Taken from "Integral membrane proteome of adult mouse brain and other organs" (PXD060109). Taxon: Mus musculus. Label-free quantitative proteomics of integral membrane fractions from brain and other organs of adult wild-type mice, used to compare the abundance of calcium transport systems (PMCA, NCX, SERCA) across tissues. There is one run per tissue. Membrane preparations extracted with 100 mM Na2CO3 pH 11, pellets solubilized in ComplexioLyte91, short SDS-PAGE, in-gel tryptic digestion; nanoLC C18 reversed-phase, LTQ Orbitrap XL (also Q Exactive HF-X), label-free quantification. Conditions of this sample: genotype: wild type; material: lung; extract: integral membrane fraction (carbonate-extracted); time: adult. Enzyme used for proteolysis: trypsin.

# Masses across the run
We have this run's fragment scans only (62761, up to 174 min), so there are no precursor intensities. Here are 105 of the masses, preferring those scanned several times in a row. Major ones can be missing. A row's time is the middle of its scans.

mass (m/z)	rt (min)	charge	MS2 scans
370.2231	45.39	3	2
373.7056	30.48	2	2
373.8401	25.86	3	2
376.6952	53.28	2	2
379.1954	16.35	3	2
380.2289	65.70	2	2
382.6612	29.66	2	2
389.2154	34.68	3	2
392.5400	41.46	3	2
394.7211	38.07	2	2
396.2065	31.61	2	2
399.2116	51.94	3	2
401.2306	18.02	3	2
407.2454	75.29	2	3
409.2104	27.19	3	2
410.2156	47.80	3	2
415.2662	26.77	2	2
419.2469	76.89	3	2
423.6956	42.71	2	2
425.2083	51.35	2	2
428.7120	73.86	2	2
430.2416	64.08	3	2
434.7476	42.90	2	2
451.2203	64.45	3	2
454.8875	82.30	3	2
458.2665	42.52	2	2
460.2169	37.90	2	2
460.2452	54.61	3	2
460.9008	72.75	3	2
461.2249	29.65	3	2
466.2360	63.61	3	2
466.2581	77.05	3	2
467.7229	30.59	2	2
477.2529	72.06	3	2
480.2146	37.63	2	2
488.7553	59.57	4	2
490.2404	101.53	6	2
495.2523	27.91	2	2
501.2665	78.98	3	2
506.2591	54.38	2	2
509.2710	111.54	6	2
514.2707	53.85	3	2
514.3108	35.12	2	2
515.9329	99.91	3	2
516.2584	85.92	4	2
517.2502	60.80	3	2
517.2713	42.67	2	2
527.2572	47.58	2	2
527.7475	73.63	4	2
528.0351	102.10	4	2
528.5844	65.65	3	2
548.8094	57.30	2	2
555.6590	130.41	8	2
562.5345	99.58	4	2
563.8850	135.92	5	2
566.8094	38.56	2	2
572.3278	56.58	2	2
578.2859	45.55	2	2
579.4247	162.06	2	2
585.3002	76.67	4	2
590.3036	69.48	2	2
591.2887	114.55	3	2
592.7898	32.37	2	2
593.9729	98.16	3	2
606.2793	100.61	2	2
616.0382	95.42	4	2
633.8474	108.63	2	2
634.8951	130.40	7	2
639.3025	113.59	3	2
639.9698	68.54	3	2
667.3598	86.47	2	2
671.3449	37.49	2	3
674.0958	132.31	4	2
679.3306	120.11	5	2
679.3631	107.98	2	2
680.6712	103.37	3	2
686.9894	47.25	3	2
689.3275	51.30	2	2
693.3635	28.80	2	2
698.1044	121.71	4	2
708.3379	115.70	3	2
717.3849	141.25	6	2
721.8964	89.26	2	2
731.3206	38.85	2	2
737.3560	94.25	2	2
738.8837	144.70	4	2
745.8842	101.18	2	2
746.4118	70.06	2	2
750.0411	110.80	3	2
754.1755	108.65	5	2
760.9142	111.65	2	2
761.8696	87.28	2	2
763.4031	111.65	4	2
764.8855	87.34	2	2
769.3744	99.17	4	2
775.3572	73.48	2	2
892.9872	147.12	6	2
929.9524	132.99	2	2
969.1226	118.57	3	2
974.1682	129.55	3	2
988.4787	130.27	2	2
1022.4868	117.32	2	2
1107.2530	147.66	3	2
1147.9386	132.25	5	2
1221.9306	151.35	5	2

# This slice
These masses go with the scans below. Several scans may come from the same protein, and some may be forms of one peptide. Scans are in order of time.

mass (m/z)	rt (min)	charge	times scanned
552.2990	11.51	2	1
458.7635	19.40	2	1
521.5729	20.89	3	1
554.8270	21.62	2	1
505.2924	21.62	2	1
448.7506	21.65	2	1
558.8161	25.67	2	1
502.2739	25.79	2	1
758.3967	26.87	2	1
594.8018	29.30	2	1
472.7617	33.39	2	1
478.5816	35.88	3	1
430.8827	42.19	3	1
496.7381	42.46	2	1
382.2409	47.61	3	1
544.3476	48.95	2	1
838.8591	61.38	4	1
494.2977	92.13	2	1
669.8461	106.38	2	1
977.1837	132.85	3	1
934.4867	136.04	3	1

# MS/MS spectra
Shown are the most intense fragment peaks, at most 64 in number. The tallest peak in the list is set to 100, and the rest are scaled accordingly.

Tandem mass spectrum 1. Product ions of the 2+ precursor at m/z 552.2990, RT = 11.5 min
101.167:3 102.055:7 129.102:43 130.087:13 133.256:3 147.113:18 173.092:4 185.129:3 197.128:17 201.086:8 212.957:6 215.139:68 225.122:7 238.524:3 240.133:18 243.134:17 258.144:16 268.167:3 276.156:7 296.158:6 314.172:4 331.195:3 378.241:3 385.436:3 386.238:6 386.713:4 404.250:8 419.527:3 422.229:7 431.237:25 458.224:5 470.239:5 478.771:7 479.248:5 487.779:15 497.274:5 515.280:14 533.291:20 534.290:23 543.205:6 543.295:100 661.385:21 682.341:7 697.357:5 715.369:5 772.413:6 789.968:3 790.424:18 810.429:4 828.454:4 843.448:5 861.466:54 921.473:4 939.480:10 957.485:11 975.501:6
Ions assigned: 543.30 = p-H2O++, 215.14 = a2, 861.47 = y7, 129.10 = y1-H2O, 431.24 = y7++, 661.39 = y5, 533.29 = y4, 790.42 = y6, 147.11 = y1, 243.13 = b2, 258.14 = y2-H2O, 487.78 = y8++, 515.28 = y4-H2O, 130.09 = y1-NH3, 957.49 = b8, 939.48 = b8-H2O, 404.25 = y3, 201.09 = AE internal, 422.23 = y7-H2O++, 682.34 = b6-H2O, 225.12 = b2-H2O, 478.77 = y8-H2O++, 102.06 = a1, 276.16 = y2, 386.24 = y3-H2O, 772.41 = y6-H2O, 296.16 = b3-H2O, 479.25 = b8++, 470.24 = b8-H2O++, 843.45 = y7-H2O, 458.22 = AEKE internal, 173.09 = AE-CO internal, 386.71 = y6-H2O++, 314.17 = b3, 828.45 = b7, 810.43 = b7-H2O, 331.20 = y5++, 185.13 = LA internal
Sequence: ELAEKEKEK (high, 99%)
Source protein: Moesin (Msn, P26041)

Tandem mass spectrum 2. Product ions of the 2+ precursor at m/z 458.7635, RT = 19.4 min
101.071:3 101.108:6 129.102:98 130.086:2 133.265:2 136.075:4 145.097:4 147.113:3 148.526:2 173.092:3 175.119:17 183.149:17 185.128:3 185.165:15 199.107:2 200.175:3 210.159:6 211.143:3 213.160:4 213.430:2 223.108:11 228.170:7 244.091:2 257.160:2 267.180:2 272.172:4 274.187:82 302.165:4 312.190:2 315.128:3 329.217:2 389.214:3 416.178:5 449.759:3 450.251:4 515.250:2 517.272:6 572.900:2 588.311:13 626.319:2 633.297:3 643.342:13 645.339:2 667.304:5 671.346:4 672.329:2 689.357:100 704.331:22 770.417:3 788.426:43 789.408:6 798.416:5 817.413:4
Ions assigned: 689.36 = y6, 274.19 = y2, 788.43 = y7, 175.12 = y1, 643.34 = b6, 588.31 = y5, 228.17 = b2, 517.27 = y4, 210.16 = b2-H2O, 101.11 = a1, 416.18 = TAQD internal, 450.25 = p-NH3++, 671.35 = y6-H2O, 145.10 = TA-CO internal, 101.07 = Q immonium, 200.18 = a2, 211.14 = b2-NH3, 449.76 = p-H2O++, 770.42 = y7-H2O, 173.09 = TA internal, 315.13 = AQD internal, 389.21 = y3, 626.32 = b6-NH3, 672.33 = y6-NH3, 257.16 = y2-NH3, 329.22 = b3, 244.09 = QD internal, 312.19 = b3-NH3
Sequence: KVTAQDVR (high, 99%)
Source protein: Moesin (Msn, P26041)

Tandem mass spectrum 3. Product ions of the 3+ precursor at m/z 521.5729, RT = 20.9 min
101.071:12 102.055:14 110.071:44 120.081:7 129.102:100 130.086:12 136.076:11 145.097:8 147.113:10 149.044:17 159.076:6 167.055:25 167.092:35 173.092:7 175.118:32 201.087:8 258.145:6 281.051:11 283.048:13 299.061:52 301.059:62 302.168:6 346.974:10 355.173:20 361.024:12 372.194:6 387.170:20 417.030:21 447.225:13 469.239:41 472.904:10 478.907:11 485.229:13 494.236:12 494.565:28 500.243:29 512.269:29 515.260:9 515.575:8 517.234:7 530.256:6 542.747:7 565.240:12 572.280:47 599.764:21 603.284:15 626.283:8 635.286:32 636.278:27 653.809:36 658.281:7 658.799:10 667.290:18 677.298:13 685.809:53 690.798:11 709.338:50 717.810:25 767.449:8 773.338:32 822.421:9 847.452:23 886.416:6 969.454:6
Ions assigned: 685.81 = y12-CH4SO++, 709.34 = y6-CH4SO, 572.28 = y5-CH4SO, 110.07 = H immonium, 773.34 = y6, 175.12 = y1, 635.29 = y11-CH4SO++, 500.24 = p-CH4SO+++, 636.28 = y5, 717.81 = y12++, 355.17 = y6-CH4SO++, 387.17 = y6++, 667.29 = y11++, 102.06 = E immonium, 677.30 = b6, 485.23 = y8-CH4SO++, 565.24 = y4, 822.42 = y7-CH4SO, 515.58 = p-H2O+++, 517.23 = y8++, 658.28 = y11-H2O++, 530.26 = b5, 886.42 = y7, 969.45 = y8-CH4SO
Sequence: KTANDM(+15.99)IHAENM(+15.99)R (high, 99%)
Source protein: Moesin (Msn, P26041)

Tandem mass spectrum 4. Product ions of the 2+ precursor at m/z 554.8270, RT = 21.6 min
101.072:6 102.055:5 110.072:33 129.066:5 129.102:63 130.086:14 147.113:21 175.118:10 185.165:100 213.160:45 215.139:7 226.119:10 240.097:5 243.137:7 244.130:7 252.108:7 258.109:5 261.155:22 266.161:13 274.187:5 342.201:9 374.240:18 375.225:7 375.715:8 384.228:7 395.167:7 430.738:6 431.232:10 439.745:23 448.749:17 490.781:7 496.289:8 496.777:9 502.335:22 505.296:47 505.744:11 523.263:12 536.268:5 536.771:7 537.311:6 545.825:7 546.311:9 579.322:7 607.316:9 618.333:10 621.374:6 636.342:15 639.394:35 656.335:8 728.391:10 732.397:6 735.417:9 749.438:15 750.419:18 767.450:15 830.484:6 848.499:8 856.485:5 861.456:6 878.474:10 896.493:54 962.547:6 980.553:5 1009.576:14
Ions assigned: 185.17 = a2, 129.10 = y1-H2O, 896.49 = y7, 505.30 = y8++, 213.16 = b2, 639.39 = y5, 110.07 = H immonium, 439.75 = y7-H2O++, 502.34 = y4, 261.16 = y2, 147.11 = y1, 374.24 = y3, 750.42 = y6-NH3, 448.75 = y7++, 767.45 = y6, 1009.58 = y8, 130.09 = y1-NH3, 266.16 = HK internal, 523.26 = EQHK internal, 878.47 = y7-H2O, 546.31 = p-NH3++, 342.20 = b3, 735.42 = b6, 607.32 = b5, 496.78 = y8-NH3++, 496.29 = y8-H2O++, 375.72 = y6-NH3++, 848.50 = b7, 395.17 = EQH internal, 545.83 = p-H2O++, 384.23 = y6++, 579.32 = a5, 244.13 = y2-NH3, 101.07 = Q immonium, 962.55 = b8, 830.48 = b7-H2O, 240.10 = EQ-H2O internal, 258.11 = EQ internal, 102.06 = E immonium
Sequence: VLEQHKLNK (high, 99%)
Source protein: Moesin (Msn, P26041)

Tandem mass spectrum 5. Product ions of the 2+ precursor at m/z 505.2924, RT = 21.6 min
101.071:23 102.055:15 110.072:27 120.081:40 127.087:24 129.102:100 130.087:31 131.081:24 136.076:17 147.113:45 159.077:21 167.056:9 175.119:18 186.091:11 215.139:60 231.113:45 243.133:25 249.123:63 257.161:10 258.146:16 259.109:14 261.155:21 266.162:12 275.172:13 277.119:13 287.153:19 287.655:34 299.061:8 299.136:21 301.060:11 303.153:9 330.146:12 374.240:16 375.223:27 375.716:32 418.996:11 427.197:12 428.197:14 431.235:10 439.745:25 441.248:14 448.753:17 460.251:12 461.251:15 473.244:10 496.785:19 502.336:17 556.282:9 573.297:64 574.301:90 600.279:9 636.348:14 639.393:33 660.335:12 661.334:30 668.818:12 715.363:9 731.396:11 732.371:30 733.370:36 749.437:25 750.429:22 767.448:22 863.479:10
Against scan 4, the neutral mass is about 99.07 Da lighter. Recurring here: scan 4's y1, y2, y3, y4, y5, y6 and y7++. Shifted by that mass: scan 4's b3 to 243.13 (b2 here), b6 to 636.35 (b5 here), b7 to 749.44 (b6 here), b8 to 863.48 (b7 here).
Ions assigned: 129.10 = y1-H2O, 215.14 = a2, 147.11 = y1, 639.39 = y5, 375.72 = y6-NH3++, 130.09 = y1-NH3, 375.22 = b6++, 110.07 = H immonium, 439.75 = y7-H2O++, 749.44 = b6, 243.13 = b2, 101.07 = Q immonium, 750.43 = y6-NH3, 767.45 = y6, 261.16 = y2, 496.79 = p-NH3++, 448.75 = y7++, 502.34 = y4, 374.24 = y3, 102.06 = E immonium, 636.35 = b5, 863.48 = b7
Sequence: LEQHKLNK (high, 99%)
Source protein: Moesin (Msn, P26041)

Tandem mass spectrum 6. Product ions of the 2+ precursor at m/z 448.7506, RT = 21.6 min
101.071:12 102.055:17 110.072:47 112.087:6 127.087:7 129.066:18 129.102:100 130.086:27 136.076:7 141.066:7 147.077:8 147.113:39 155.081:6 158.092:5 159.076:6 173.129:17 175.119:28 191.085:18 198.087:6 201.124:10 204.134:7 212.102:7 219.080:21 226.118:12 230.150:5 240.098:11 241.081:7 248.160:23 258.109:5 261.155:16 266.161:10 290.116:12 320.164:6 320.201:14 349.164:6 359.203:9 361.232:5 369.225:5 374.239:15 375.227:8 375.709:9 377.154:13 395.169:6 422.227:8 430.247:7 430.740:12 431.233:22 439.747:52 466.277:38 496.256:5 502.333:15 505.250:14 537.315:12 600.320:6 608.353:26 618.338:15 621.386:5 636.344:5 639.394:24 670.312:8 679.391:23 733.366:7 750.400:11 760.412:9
Relative to scan 5, this peptide measures about 113.08 Da lighter. Recurring here: scan 5's y1, y2, y3, y4 and y5. Shifted by that mass: that scan's b6 to 636.34 (b5 here).
Ions assigned: 129.10 = y1-H2O, 439.75 = p-H2O++, 110.07 = H immonium, 147.11 = y1, 130.09 = y1-NH3, 608.35 = a5, 639.39 = y5, 102.06 = a1, 261.16 = y2, 618.34 = b5-H2O, 502.33 = y4, 374.24 = y3, 320.20 = y5++, 505.25 = b4-H2O, 377.15 = b3-H2O, 101.07 = Q immonium, 240.10 = b2-H2O, 733.37 = b6-NH3, 241.08 = b2-NH3, 395.17 = b3, 258.11 = b2, 636.34 = b5
Sequence: EQHKLNK (high, 99%)
Source protein: Moesin (Msn, P26041)

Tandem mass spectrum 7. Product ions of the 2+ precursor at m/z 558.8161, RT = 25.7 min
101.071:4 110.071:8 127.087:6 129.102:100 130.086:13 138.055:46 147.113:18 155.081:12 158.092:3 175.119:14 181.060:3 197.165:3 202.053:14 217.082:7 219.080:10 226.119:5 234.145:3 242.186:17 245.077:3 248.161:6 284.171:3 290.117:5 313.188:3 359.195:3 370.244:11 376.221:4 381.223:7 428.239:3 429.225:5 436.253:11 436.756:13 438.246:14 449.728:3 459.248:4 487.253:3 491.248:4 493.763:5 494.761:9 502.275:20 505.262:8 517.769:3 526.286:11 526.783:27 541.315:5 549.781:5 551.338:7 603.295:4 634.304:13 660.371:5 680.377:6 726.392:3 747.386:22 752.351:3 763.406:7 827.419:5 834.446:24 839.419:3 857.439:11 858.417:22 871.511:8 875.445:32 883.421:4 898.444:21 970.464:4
Ions assigned: 129.10 = y1-H2O, 875.45 = y7, 858.42 = y7-NH3, 747.39 = y6, 502.28 = y8++, 147.11 = y1, 242.19 = b2, 130.09 = y1-NH3, 634.30 = y5, 857.44 = y7-H2O, 370.24 = b3, 505.26 = y4, 248.16 = y2, 493.76 = y8-NH3++, 429.23 = y7-H2O++, 376.22 = y3, 101.07 = Q immonium, 487.25 = y4-H2O, 359.20 = y3-NH3
Sequence: LKQIEEQTK (high, 99%)
Source protein: Moesin (Msn, P26041)
Probable second peptide in the scan: AM(+15.99)AM(+15.99)ELGPHK/2 at m/z 558.76, with 219.08 = b2, 284.17 = y2, 290.12 = b3, 381.22 = y3, 438.25 = y4, 898.44 = y8

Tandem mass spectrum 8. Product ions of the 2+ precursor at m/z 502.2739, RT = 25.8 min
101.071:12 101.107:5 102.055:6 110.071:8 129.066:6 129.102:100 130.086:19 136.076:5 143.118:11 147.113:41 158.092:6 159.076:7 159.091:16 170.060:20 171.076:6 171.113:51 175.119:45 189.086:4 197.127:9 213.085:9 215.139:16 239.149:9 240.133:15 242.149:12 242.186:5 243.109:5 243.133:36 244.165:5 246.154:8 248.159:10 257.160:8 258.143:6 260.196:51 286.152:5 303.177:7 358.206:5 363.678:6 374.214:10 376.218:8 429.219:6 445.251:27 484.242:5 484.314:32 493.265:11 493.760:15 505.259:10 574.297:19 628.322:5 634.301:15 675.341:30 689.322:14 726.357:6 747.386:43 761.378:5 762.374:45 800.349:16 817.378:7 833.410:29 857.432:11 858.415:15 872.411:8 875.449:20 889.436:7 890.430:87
Compared with scan 7, this peptide measures about 113.08 Da lighter. The peaks in common include that scan's y1, y2, y3, y4, y5, y6 and y7. Moved by the same mass: that scan's b3 to 257.16 (b2 here).
Ions assigned: 129.10 = y1-H2O, 747.39 = y6, 147.11 = y1, 875.45 = y7, 130.09 = y1-NH3, 858.42 = y7-NH3, 240.13 = b2-NH3, 493.76 = p-NH3++, 634.30 = y5, 101.07 = Q immonium, 493.27 = p-H2O++, 857.43 = b7, 248.16 = y2, 505.26 = y4, 239.15 = b2-H2O, 257.16 = b2, 376.22 = y3, 102.06 = E immonium, 429.22 = b7++, 101.11 = a1, 358.21 = y3-H2O, 628.32 = b5
Sequence: KQIEEQTK (high, 99%)
Source protein: Moesin (Msn, P26041)

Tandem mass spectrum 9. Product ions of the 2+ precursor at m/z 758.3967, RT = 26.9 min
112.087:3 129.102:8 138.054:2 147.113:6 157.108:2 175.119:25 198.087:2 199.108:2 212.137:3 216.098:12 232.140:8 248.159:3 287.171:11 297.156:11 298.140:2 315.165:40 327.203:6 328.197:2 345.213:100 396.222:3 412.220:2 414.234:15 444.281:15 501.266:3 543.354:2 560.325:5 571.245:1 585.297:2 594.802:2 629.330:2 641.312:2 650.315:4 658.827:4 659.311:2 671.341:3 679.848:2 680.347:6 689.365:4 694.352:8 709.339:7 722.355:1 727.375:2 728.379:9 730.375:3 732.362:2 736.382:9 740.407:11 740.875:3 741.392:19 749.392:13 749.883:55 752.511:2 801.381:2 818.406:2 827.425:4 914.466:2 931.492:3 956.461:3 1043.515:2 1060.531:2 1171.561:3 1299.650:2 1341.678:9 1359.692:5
Ions assigned: 749.88 = p-NH3++, 175.12 = y1, 749.39 = p-H2O++, 1341.68 = b11, 694.35 = y11++, 560.33 = y4, 689.37 = y5, 658.83 = y10++, 827.43 = b7, 650.32 = y10-NH3++, 112.09 = R-NH3 immonium, 931.49 = y7, 956.46 = b8, 1171.56 = y9-NH3, 671.34 = b11++, 585.30 = b5, 328.20 = b3, 1060.53 = y8, 157.11 = y1-H2O, 1043.52 = y8-NH3, 801.38 = y6-NH3, 818.41 = y6, 594.80 = y9++, 914.47 = y7-NH3, 1299.65 = y10-NH3
Sequence: KAQQELEEQTRR (high, 99%)
Source protein: Moesin (Msn, P26041)

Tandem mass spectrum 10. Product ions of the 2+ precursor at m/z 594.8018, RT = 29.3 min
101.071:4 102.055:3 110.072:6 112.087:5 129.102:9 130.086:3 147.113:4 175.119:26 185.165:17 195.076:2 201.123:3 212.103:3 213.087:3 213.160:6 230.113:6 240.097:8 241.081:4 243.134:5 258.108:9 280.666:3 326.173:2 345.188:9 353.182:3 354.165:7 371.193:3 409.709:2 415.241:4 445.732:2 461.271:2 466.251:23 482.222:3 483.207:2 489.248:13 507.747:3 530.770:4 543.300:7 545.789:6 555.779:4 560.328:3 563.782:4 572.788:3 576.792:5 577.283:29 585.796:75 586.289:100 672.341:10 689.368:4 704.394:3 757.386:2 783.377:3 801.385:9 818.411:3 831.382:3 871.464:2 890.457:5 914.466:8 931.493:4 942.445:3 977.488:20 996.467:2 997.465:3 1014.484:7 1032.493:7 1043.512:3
Against scan 9, this peptide measures about 327.19 Da lighter. Recurring here: that scan's y1, y4, y5, y6 and y7. Shifted by that mass, divided by the ion's charge: that scan's b5 to 258.11 (b2 here), b11 to 1014.48 (b8 here), b11++ to 507.75 (b8++ here), y11++ to 530.77 (y8++ here).
Ions assigned: 586.29 = p-NH3++, 585.80 = p-H2O++, 175.12 = y1, 466.25 = y7++, 672.34 = y5-NH3, 801.39 = y6-NH3, 258.11 = b2, 345.19 = y5++, 914.47 = y7-NH3, 240.10 = b2-H2O, 1014.48 = b8, 543.30 = y4-NH3, 354.17 = b3-NH3, 230.11 = a2, 112.09 = R-NH3 immonium, 243.13 = EL internal, 241.08 = b2-NH3, 415.24 = y3-NH3, 689.37 = y5, 101.07 = a1, 931.49 = y7, 530.77 = y8++, 560.33 = y4, 1043.51 = y8-NH3, 280.67 = y4++, 371.19 = b3, 482.22 = b4-H2O, 102.06 = E immonium, 997.47 = b8-NH3, 507.75 = b8++, 818.41 = y6, 353.18 = b3-H2O, 483.21 = b4-NH3, 409.71 = y6++, 996.47 = b8-H2O
Sequence: QELEEQTRR (high, 99%)
Source protein: Moesin (Msn, P26041)

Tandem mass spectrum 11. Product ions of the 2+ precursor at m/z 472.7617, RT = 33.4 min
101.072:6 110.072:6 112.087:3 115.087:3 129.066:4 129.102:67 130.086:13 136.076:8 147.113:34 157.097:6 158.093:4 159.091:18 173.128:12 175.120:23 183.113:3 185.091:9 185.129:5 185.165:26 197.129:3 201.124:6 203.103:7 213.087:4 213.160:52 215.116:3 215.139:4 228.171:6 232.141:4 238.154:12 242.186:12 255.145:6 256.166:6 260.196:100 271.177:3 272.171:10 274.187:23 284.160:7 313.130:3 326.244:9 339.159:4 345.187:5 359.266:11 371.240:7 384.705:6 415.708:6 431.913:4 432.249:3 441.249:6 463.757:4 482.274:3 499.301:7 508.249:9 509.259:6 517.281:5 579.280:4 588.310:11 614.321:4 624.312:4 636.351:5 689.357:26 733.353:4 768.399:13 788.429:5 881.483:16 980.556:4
Against scan 2, this peptide measures about 28.00 Da heavier. Shared peaks include that scan's y1, y2, y4, y5, y6 and y7. Shifted by that mass: that scan's b2 to 256.17.
Ions assigned: 129.10 = a1, 689.36 = y6, 175.12 = y1, 274.19 = y2, 238.15 = b2-H2O, 588.31 = y5, 256.17 = b2, 228.17 = a2, 101.07 = Q immonium, 788.43 = y7, 345.19 = y6++, 517.28 = y4, 463.76 = p-H2O++, 158.09 = y1-NH3, 112.09 = R-NH3 immonium
Sequence: K(+27.99)VTAQDVR (low, 50%); (+27.99)-KVTAQDVR (very low, 35%); none of these (very low, 15%)
Same sequence; the site is what is uncertain.
Source protein: Moesin (Msn, P26041)

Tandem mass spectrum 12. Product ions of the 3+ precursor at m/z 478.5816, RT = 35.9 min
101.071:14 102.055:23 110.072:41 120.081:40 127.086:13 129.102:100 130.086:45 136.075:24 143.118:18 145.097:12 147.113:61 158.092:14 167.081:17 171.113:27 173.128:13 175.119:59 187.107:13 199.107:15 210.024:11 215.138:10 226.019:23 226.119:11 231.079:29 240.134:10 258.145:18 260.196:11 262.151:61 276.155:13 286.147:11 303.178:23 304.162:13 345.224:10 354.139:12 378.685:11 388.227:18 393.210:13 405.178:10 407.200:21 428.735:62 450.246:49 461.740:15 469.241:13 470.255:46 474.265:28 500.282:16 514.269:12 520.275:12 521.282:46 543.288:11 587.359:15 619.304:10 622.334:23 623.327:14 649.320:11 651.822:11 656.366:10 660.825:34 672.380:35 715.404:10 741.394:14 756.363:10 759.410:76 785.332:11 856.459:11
Ions assigned: 129.10 = y1-H2O, 147.11 = y1, 130.09 = y1-NH3, 660.83 = y10++, 102.06 = E immonium, 258.15 = y2-H2O, 393.21 = b6++, 276.16 = y2, 514.27 = b8++, 520.28 = y4, 651.82 = y10-H2O++, 649.32 = y5, 215.14 = a2, 656.37 = b5
Sequence: IEREKEELMEK (high, 99%)
Source protein: Moesin (Msn, P26041)

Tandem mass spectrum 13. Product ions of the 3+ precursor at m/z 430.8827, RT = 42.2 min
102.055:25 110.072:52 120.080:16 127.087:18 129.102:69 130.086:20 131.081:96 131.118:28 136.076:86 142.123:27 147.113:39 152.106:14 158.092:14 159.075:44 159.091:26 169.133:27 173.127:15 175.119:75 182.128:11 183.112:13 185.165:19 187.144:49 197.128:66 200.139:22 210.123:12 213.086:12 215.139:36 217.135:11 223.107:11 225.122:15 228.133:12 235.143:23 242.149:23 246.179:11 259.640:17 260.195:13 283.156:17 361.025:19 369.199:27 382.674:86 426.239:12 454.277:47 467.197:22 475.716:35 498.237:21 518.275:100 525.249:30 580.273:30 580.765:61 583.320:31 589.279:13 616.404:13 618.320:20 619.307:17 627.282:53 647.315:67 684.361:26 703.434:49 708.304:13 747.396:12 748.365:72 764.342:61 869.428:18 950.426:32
Ions assigned: 382.67 = y5++, 175.12 = y1, 764.34 = y5, 580.77 = y8-NH3++, 627.28 = y4, 110.07 = H immonium, 475.72 = y6++, 950.43 = y6, 525.25 = y7++, 580.27 = y8-H2O++, 369.20 = y2, 159.09 = W immonium, 102.06 = E immonium, 242.15 = b2, 467.20 = y6-NH3++, 498.24 = y3, 225.12 = b2-NH3, 158.09 = y1-NH3, 589.28 = y8++
Sequence: IQVWHEEH(+57.02)R (medium, 75%); none of these (very low, 25%)
Source protein: Moesin (Msn, P26041), if the peptide is right

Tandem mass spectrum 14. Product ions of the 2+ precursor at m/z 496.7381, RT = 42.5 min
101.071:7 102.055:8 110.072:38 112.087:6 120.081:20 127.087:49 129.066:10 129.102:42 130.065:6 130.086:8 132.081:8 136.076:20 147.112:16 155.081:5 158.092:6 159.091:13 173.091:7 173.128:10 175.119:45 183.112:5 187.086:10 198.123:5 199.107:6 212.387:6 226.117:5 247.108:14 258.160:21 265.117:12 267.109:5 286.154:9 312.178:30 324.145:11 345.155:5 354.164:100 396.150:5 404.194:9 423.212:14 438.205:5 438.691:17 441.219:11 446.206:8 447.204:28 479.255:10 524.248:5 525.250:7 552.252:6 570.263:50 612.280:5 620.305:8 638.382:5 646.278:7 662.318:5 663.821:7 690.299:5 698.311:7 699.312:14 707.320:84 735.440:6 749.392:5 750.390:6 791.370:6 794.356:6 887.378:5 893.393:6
Ions assigned: 354.16 = y5++, 707.32 = y5, 570.26 = y4, 175.12 = y1, 110.07 = H immonium, 312.18 = y2, 447.20 = y6++, 258.16 = a2, 438.69 = y6-NH3++, 423.21 = b3, 159.09 = W immonium, 441.22 = y3, 324.15 = WH internal, 286.15 = b2, 102.06 = E immonium, 893.39 = y6, 552.25 = b4, 112.09 = R-NH3 immonium, 158.09 = y1-NH3, 267.11 = HE internal, 690.30 = y5-NH3, 396.15 = HEE internal, 345.16 = y5-H2O++
Sequence: VWHEEHR (high, 99%)
Source protein: Moesin (Msn, P26041)

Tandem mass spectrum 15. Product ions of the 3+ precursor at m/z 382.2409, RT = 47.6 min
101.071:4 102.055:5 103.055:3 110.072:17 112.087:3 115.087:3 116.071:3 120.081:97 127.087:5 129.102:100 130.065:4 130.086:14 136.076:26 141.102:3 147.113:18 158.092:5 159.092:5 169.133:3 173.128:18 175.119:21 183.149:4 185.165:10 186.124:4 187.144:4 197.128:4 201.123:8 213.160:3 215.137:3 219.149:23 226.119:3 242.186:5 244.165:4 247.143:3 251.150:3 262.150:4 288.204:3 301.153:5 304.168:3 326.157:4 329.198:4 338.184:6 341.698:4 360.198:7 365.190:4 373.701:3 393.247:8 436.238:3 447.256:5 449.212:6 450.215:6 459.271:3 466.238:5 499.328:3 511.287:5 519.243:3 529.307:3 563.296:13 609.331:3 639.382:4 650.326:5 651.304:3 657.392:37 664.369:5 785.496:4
Ions assigned: 129.10 = y1-H2O, 120.08 = F immonium, 657.39 = y5, 219.15 = a2, 147.11 = y1, 130.09 = y1-NH3, 393.25 = y6++, 511.29 = PIDK(+57.02) internal, 447.26 = y3, 785.50 = y6, 329.20 = y5++, 639.38 = y5-H2O, 247.14 = b2, 499.33 = y8++
Sequence: FVIKPIDK(+57.02)K (low, 55%); FVIKPID(+57.02)KK (very low, 20%); none of these (very low, 25%)
Same sequence; the site is what is uncertain.
Source protein: Moesin (Msn, P26041) (or a close relative), if the peptide is right

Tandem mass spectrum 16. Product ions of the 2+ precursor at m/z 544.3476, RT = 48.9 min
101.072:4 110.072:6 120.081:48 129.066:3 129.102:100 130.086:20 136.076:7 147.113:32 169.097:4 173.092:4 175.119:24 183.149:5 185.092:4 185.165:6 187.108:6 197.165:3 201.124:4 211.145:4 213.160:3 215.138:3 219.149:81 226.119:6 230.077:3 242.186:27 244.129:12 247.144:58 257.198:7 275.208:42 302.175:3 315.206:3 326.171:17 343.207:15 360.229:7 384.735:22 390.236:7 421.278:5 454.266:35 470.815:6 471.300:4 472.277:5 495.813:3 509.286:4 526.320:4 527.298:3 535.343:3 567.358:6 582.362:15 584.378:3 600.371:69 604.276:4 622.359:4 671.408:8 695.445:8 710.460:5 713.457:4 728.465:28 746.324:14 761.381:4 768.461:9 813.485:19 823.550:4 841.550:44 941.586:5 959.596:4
Ions assigned: 129.10 = y1-H2O, 219.15 = a2, 600.37 = y5, 247.14 = b2, 120.08 = F immonium, 841.55 = y7, 275.21 = y2, 454.27 = KPID internal, 147.11 = y1, 728.47 = y6, 242.19 = IK internal, 130.09 = y1-NH3, 813.49 = b7, 326.17 = PID internal, 582.36 = y5-H2O, 244.13 = DK internal, 390.24 = y3, 257.20 = y2-H2O, 360.23 = b3, 185.17 = VI-CO internal, 470.82 = y8++, 421.28 = y7++, 941.59 = b8, 710.46 = y6-H2O, 183.15 = PI-CO internal, 211.15 = PI internal, 535.34 = p-H2O++, 213.16 = VI internal
Sequence: FVIKPIDKK (high, 99%)
Source protein: Moesin (Msn, P26041) (or a close relative)

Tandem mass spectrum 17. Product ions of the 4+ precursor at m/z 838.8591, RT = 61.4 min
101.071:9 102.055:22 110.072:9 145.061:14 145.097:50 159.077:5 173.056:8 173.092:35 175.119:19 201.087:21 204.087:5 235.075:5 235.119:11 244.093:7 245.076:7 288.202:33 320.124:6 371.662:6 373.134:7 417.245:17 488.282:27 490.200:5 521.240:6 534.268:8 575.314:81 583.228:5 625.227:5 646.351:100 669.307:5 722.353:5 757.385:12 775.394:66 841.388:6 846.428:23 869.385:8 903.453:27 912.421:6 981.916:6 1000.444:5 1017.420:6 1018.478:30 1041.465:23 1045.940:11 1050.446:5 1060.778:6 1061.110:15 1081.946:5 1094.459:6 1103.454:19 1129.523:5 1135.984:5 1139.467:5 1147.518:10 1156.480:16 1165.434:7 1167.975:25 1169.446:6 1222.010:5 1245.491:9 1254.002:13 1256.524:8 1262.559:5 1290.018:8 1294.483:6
Ions assigned: 646.35 = y6, 575.31 = y5, 775.39 = y7, 145.10 = a2, 173.09 = b2, 288.20 = y2, 1018.48 = y10, 903.45 = y9, 488.28 = y4, 1167.98 = b21++, 846.43 = y8, 1041.47 = b10, 102.06 = E immonium, 201.09 = AE internal, 1103.45 = b20++, 175.12 = y1, 417.25 = y3, 1156.48 = y21++, 1061.11 = y29+++ isotope, 145.06 = N(+0.98)G-CO internal, 1254.00 = b23++, 757.39 = y7-H2O, 1045.94 = b19++, 235.12 = PH internal, 1147.52 = y11, 101.07 = Q immonium, 1245.49 = b23-NH3++, 110.07 = H immonium, 1256.52 = y23++, 173.06 = N(+0.98)G internal, 534.27 = PHVAE internal, 373.13 = ENE internal, 245.08 = DE internal, 244.09 = EN internal, 912.42 = b9, 841.39 = b8, 371.66 = b7++, 320.12 = b3, 1060.78 = y29+++, 981.92 = b18++, 521.24 = b10++, 1094.46 = b20-H2O++, 159.08 = AS internal, 1262.56 = y12, 490.20 = b5-H2O, 1129.52 = y11-H2O, 235.08 = M(+15.99)S internal
Sequence: TAM(+15.99)STPHVAEPAENEHDEQDEN(+0.98)GAEASAELR (fairly high, 95%)
Source protein: Moesin (Msn, P26041)

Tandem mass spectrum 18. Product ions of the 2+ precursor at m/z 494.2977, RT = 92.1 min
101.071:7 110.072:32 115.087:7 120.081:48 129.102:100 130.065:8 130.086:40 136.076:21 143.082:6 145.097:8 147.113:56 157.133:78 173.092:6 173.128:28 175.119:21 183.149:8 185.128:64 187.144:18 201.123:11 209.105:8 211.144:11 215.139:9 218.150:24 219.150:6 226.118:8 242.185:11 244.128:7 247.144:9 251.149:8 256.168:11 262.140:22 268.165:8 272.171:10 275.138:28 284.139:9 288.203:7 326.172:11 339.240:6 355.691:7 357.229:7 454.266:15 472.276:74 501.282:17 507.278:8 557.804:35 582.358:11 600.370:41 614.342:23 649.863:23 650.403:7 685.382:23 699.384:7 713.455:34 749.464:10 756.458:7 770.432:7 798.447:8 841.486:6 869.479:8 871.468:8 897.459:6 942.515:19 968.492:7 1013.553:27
Ions assigned: 129.10 = y1-H2O, 472.28 = y4, 147.11 = y1, 120.08 = F immonium, 600.37 = y5, 130.09 = y1-NH3, 713.46 = y6, 275.14 = b2, 262.14 = y2, 454.27 = y4-H2O, 582.36 = y5-H2O, 326.17 = PID internal, 247.14 = a2, 244.13 = y2-H2O, 357.23 = y6++, 841.49 = b7, 339.24 = IKP internal
Sequence: (+27.99)-FVIKPIDK (fairly high, 85%); none of these (very low, 15%)
Source protein: Moesin (Msn, P26041) (or a close relative)

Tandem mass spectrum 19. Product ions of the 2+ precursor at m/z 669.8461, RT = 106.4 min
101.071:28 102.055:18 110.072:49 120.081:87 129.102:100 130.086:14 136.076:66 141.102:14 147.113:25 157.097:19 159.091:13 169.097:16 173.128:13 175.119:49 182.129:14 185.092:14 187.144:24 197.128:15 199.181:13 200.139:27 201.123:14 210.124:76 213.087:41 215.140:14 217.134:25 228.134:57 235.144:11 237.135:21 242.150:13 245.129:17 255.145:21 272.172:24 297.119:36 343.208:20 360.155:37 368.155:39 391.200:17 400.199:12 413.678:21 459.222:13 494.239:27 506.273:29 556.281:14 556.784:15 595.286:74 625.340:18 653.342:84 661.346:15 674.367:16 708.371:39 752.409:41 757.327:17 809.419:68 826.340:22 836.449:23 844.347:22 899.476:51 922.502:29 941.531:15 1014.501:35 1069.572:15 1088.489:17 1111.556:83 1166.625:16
Ions assigned: 129.10 = a1, 120.08 = F immonium, 653.34 = y5, 1111.56 = y9, 210.12 = b2-H2O, 136.08 = Y immonium, 228.13 = b2, 899.48 = y7, 175.12 = y1, 213.09 = PD internal, 752.41 = y6, 360.16 = PDF internal, 1014.50 = y8, 506.27 = y4, 200.14 = a2, 272.17 = y2, 255.15 = y2-NH3, 343.21 = y3, 157.10 = b1, 169.10 = AP internal, 556.78 = y9++ isotope, 141.10 = AP-CO internal, 185.09 = PD-CO internal, 556.28 = y9++, 459.22 = PDFV internal
Sequence: (+27.99)-KAPDFVFYAPR (medium, 70%); K(+27.99)APDFVFYAPR (very low, 5%); none of these (very low, 25%)
Same sequence; the site is what is uncertain.
Source protein: Moesin (Msn, P26041) (or a close relative), if the peptide is right

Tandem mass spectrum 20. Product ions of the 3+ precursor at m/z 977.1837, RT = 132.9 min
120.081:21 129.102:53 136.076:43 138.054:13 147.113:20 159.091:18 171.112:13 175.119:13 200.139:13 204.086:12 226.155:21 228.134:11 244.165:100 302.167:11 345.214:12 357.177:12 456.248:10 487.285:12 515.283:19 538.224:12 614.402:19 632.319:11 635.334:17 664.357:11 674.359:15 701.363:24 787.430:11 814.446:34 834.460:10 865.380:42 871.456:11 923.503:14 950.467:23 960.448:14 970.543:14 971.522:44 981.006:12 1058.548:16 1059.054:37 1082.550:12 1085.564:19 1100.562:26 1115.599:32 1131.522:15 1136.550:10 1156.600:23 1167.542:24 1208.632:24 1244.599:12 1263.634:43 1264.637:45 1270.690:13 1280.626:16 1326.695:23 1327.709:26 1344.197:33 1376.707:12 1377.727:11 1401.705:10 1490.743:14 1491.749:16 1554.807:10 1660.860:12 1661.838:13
Ions assigned: 244.17 = y2, 129.10 = y1-H2O, 1264.64 = y10 isotope, 971.52 = y8, 1263.63 = y10, 136.08 = Y immonium, 1059.05 = y19++ isotope, 814.45 = b7, 1327.71 = b13 isotope, 1100.56 = y9, 701.36 = b6, 1156.60 = b11, 1326.70 = b13, 226.16 = y2-H2O, 147.11 = y1, 515.28 = b5, 1085.56 = b10, 614.40 = y5, 159.09 = W immonium, 635.33 = b12++, 1491.75 = y12 isotope, 1058.55 = y19++, 1490.74 = y12, 970.54 = b9, 200.14 = LN-CO internal, 171.11 = LG internal, 1376.71 = y11, 1660.86 = y14, 357.18 = DALG internal, 1082.55 = y9-H2O, 487.29 = a5, 345.21 = y3, 632.32 = y10++, 871.46 = b8, 228.13 = LN internal
Sequence: KGSELWLGVDALGLNIYEQNDRLTPK (high, 99%)
Source protein: Moesin (Msn, P26041)

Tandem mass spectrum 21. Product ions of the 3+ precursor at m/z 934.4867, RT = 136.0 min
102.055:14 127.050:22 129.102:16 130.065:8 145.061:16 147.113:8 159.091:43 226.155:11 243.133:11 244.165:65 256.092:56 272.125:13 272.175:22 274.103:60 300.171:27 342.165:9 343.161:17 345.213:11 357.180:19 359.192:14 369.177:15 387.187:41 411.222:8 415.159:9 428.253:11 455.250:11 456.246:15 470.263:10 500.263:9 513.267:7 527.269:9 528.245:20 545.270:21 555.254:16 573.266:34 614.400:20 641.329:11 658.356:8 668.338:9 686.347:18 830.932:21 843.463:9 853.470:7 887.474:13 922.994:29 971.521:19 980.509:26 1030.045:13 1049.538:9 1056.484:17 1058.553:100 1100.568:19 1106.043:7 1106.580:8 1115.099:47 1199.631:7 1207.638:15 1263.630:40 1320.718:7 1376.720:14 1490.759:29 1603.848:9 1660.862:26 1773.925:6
Compared with scan 20, this peptide measures about 128.09 Da lighter. The peaks in common include that scan's y5, y8, y9, y10, y11, y12, y14 and y19++. Shifted by that mass: scan 20's b5 to 387.19 (b4 here), b6 to 573.27 (b5 here), b7 to 686.35 (b6 here).
Ions assigned: 1058.55 = y19++, 244.17 = y2, 274.10 = b3, 256.09 = b3-H2O, 1115.10 = y20++, 159.09 = W immonium, 387.19 = b4, 1263.63 = y10, 573.27 = b5, 922.99 = y16++, 1490.76 = y12, 300.17 = LW internal, 1660.86 = y14, 980.51 = y17++, 272.18 = LW-CO internal, 127.05 = b2-H2O, 830.93 = y14++, 545.27 = a5, 614.40 = y5, 971.52 = y8, 1100.57 = y9, 686.35 = b6, 343.16 = GVDA internal, 129.10 = y1-H2O, 145.06 = b2, 555.25 = b5-H2O, 369.18 = b4-H2O, 1376.72 = y11, 102.06 = E immonium, 359.19 = a4, 1030.05 = y18++, 887.47 = y15++, 272.13 = GVD internal, 243.13 = EL internal, 345.21 = y3, 226.16 = y2-H2O, 843.46 = y7, 668.34 = b6-H2O, 1603.85 = y13, 658.36 = a6, 1106.58 = y20-NH3++, 147.11 = y1, 1199.63 = y21-NH3++
Sequence: GSELWLGVDALGLNIYEQNDRLTPK (high, 99%)
Source protein: Moesin (Msn, P26041)

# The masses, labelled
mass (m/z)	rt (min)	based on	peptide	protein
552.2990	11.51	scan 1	ELAEKEKEK	Msn
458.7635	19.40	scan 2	KVTAQDVR	Msn
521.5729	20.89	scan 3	KTANDM(+15.99)IHAENM(+15.99)R	Msn
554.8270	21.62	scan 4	VLEQHKLNK	Msn
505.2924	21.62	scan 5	LEQHKLNK	Msn
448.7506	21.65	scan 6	EQHKLNK	Msn
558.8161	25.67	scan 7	LKQIEEQTK	Msn
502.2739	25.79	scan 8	KQIEEQTK	Msn
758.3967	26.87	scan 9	KAQQELEEQTRR	Msn
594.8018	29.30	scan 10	QELEEQTRR	Msn
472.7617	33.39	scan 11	K(+27.99)VTAQDVR (site uncertain)	Msn
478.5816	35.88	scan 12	IEREKEELMEK	Msn
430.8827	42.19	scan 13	IQVWHEEH(+57.02)R (uncertain)	Msn, if the peptide is right
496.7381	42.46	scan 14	VWHEEHR	Msn
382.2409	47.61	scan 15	FVIKPIDK(+57.02)K (uncertain)	Msn (or a close relative), if the peptide is right
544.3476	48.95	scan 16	FVIKPIDKK	Msn (or a close relative)
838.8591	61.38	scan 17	TAM(+15.99)STPHVAEPAENEHDEQDEN(+0.98)GAEASAELR	Msn
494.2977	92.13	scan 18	(+27.99)-FVIKPIDK	Msn (or a close relative)
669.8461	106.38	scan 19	(+27.99)-KAPDFVFYAPR (uncertain)	Msn (or a close relative), if the peptide is right
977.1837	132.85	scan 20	KGSELWLGVDALGLNIYEQNDRLTPK	Msn
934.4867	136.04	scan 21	GSELWLGVDALGLNIYEQNDRLTPK	Msn

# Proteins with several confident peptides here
- Scans 1, 2, 3, 4, 5, 6, 7, 8, 9, 10, 11, 12, 14, 16, 17, 18, 20 and 21: 17 peptides of Moesin (Msn, P26041). These scans cover residues 64-71, 157-165, 174-180, 212-237, 255-263, 331-371, 465-495 and 538-550 of its 577 residues. 2 of the peptides could also come from a close relative. Scans 13, 15 and 19 may belong here too.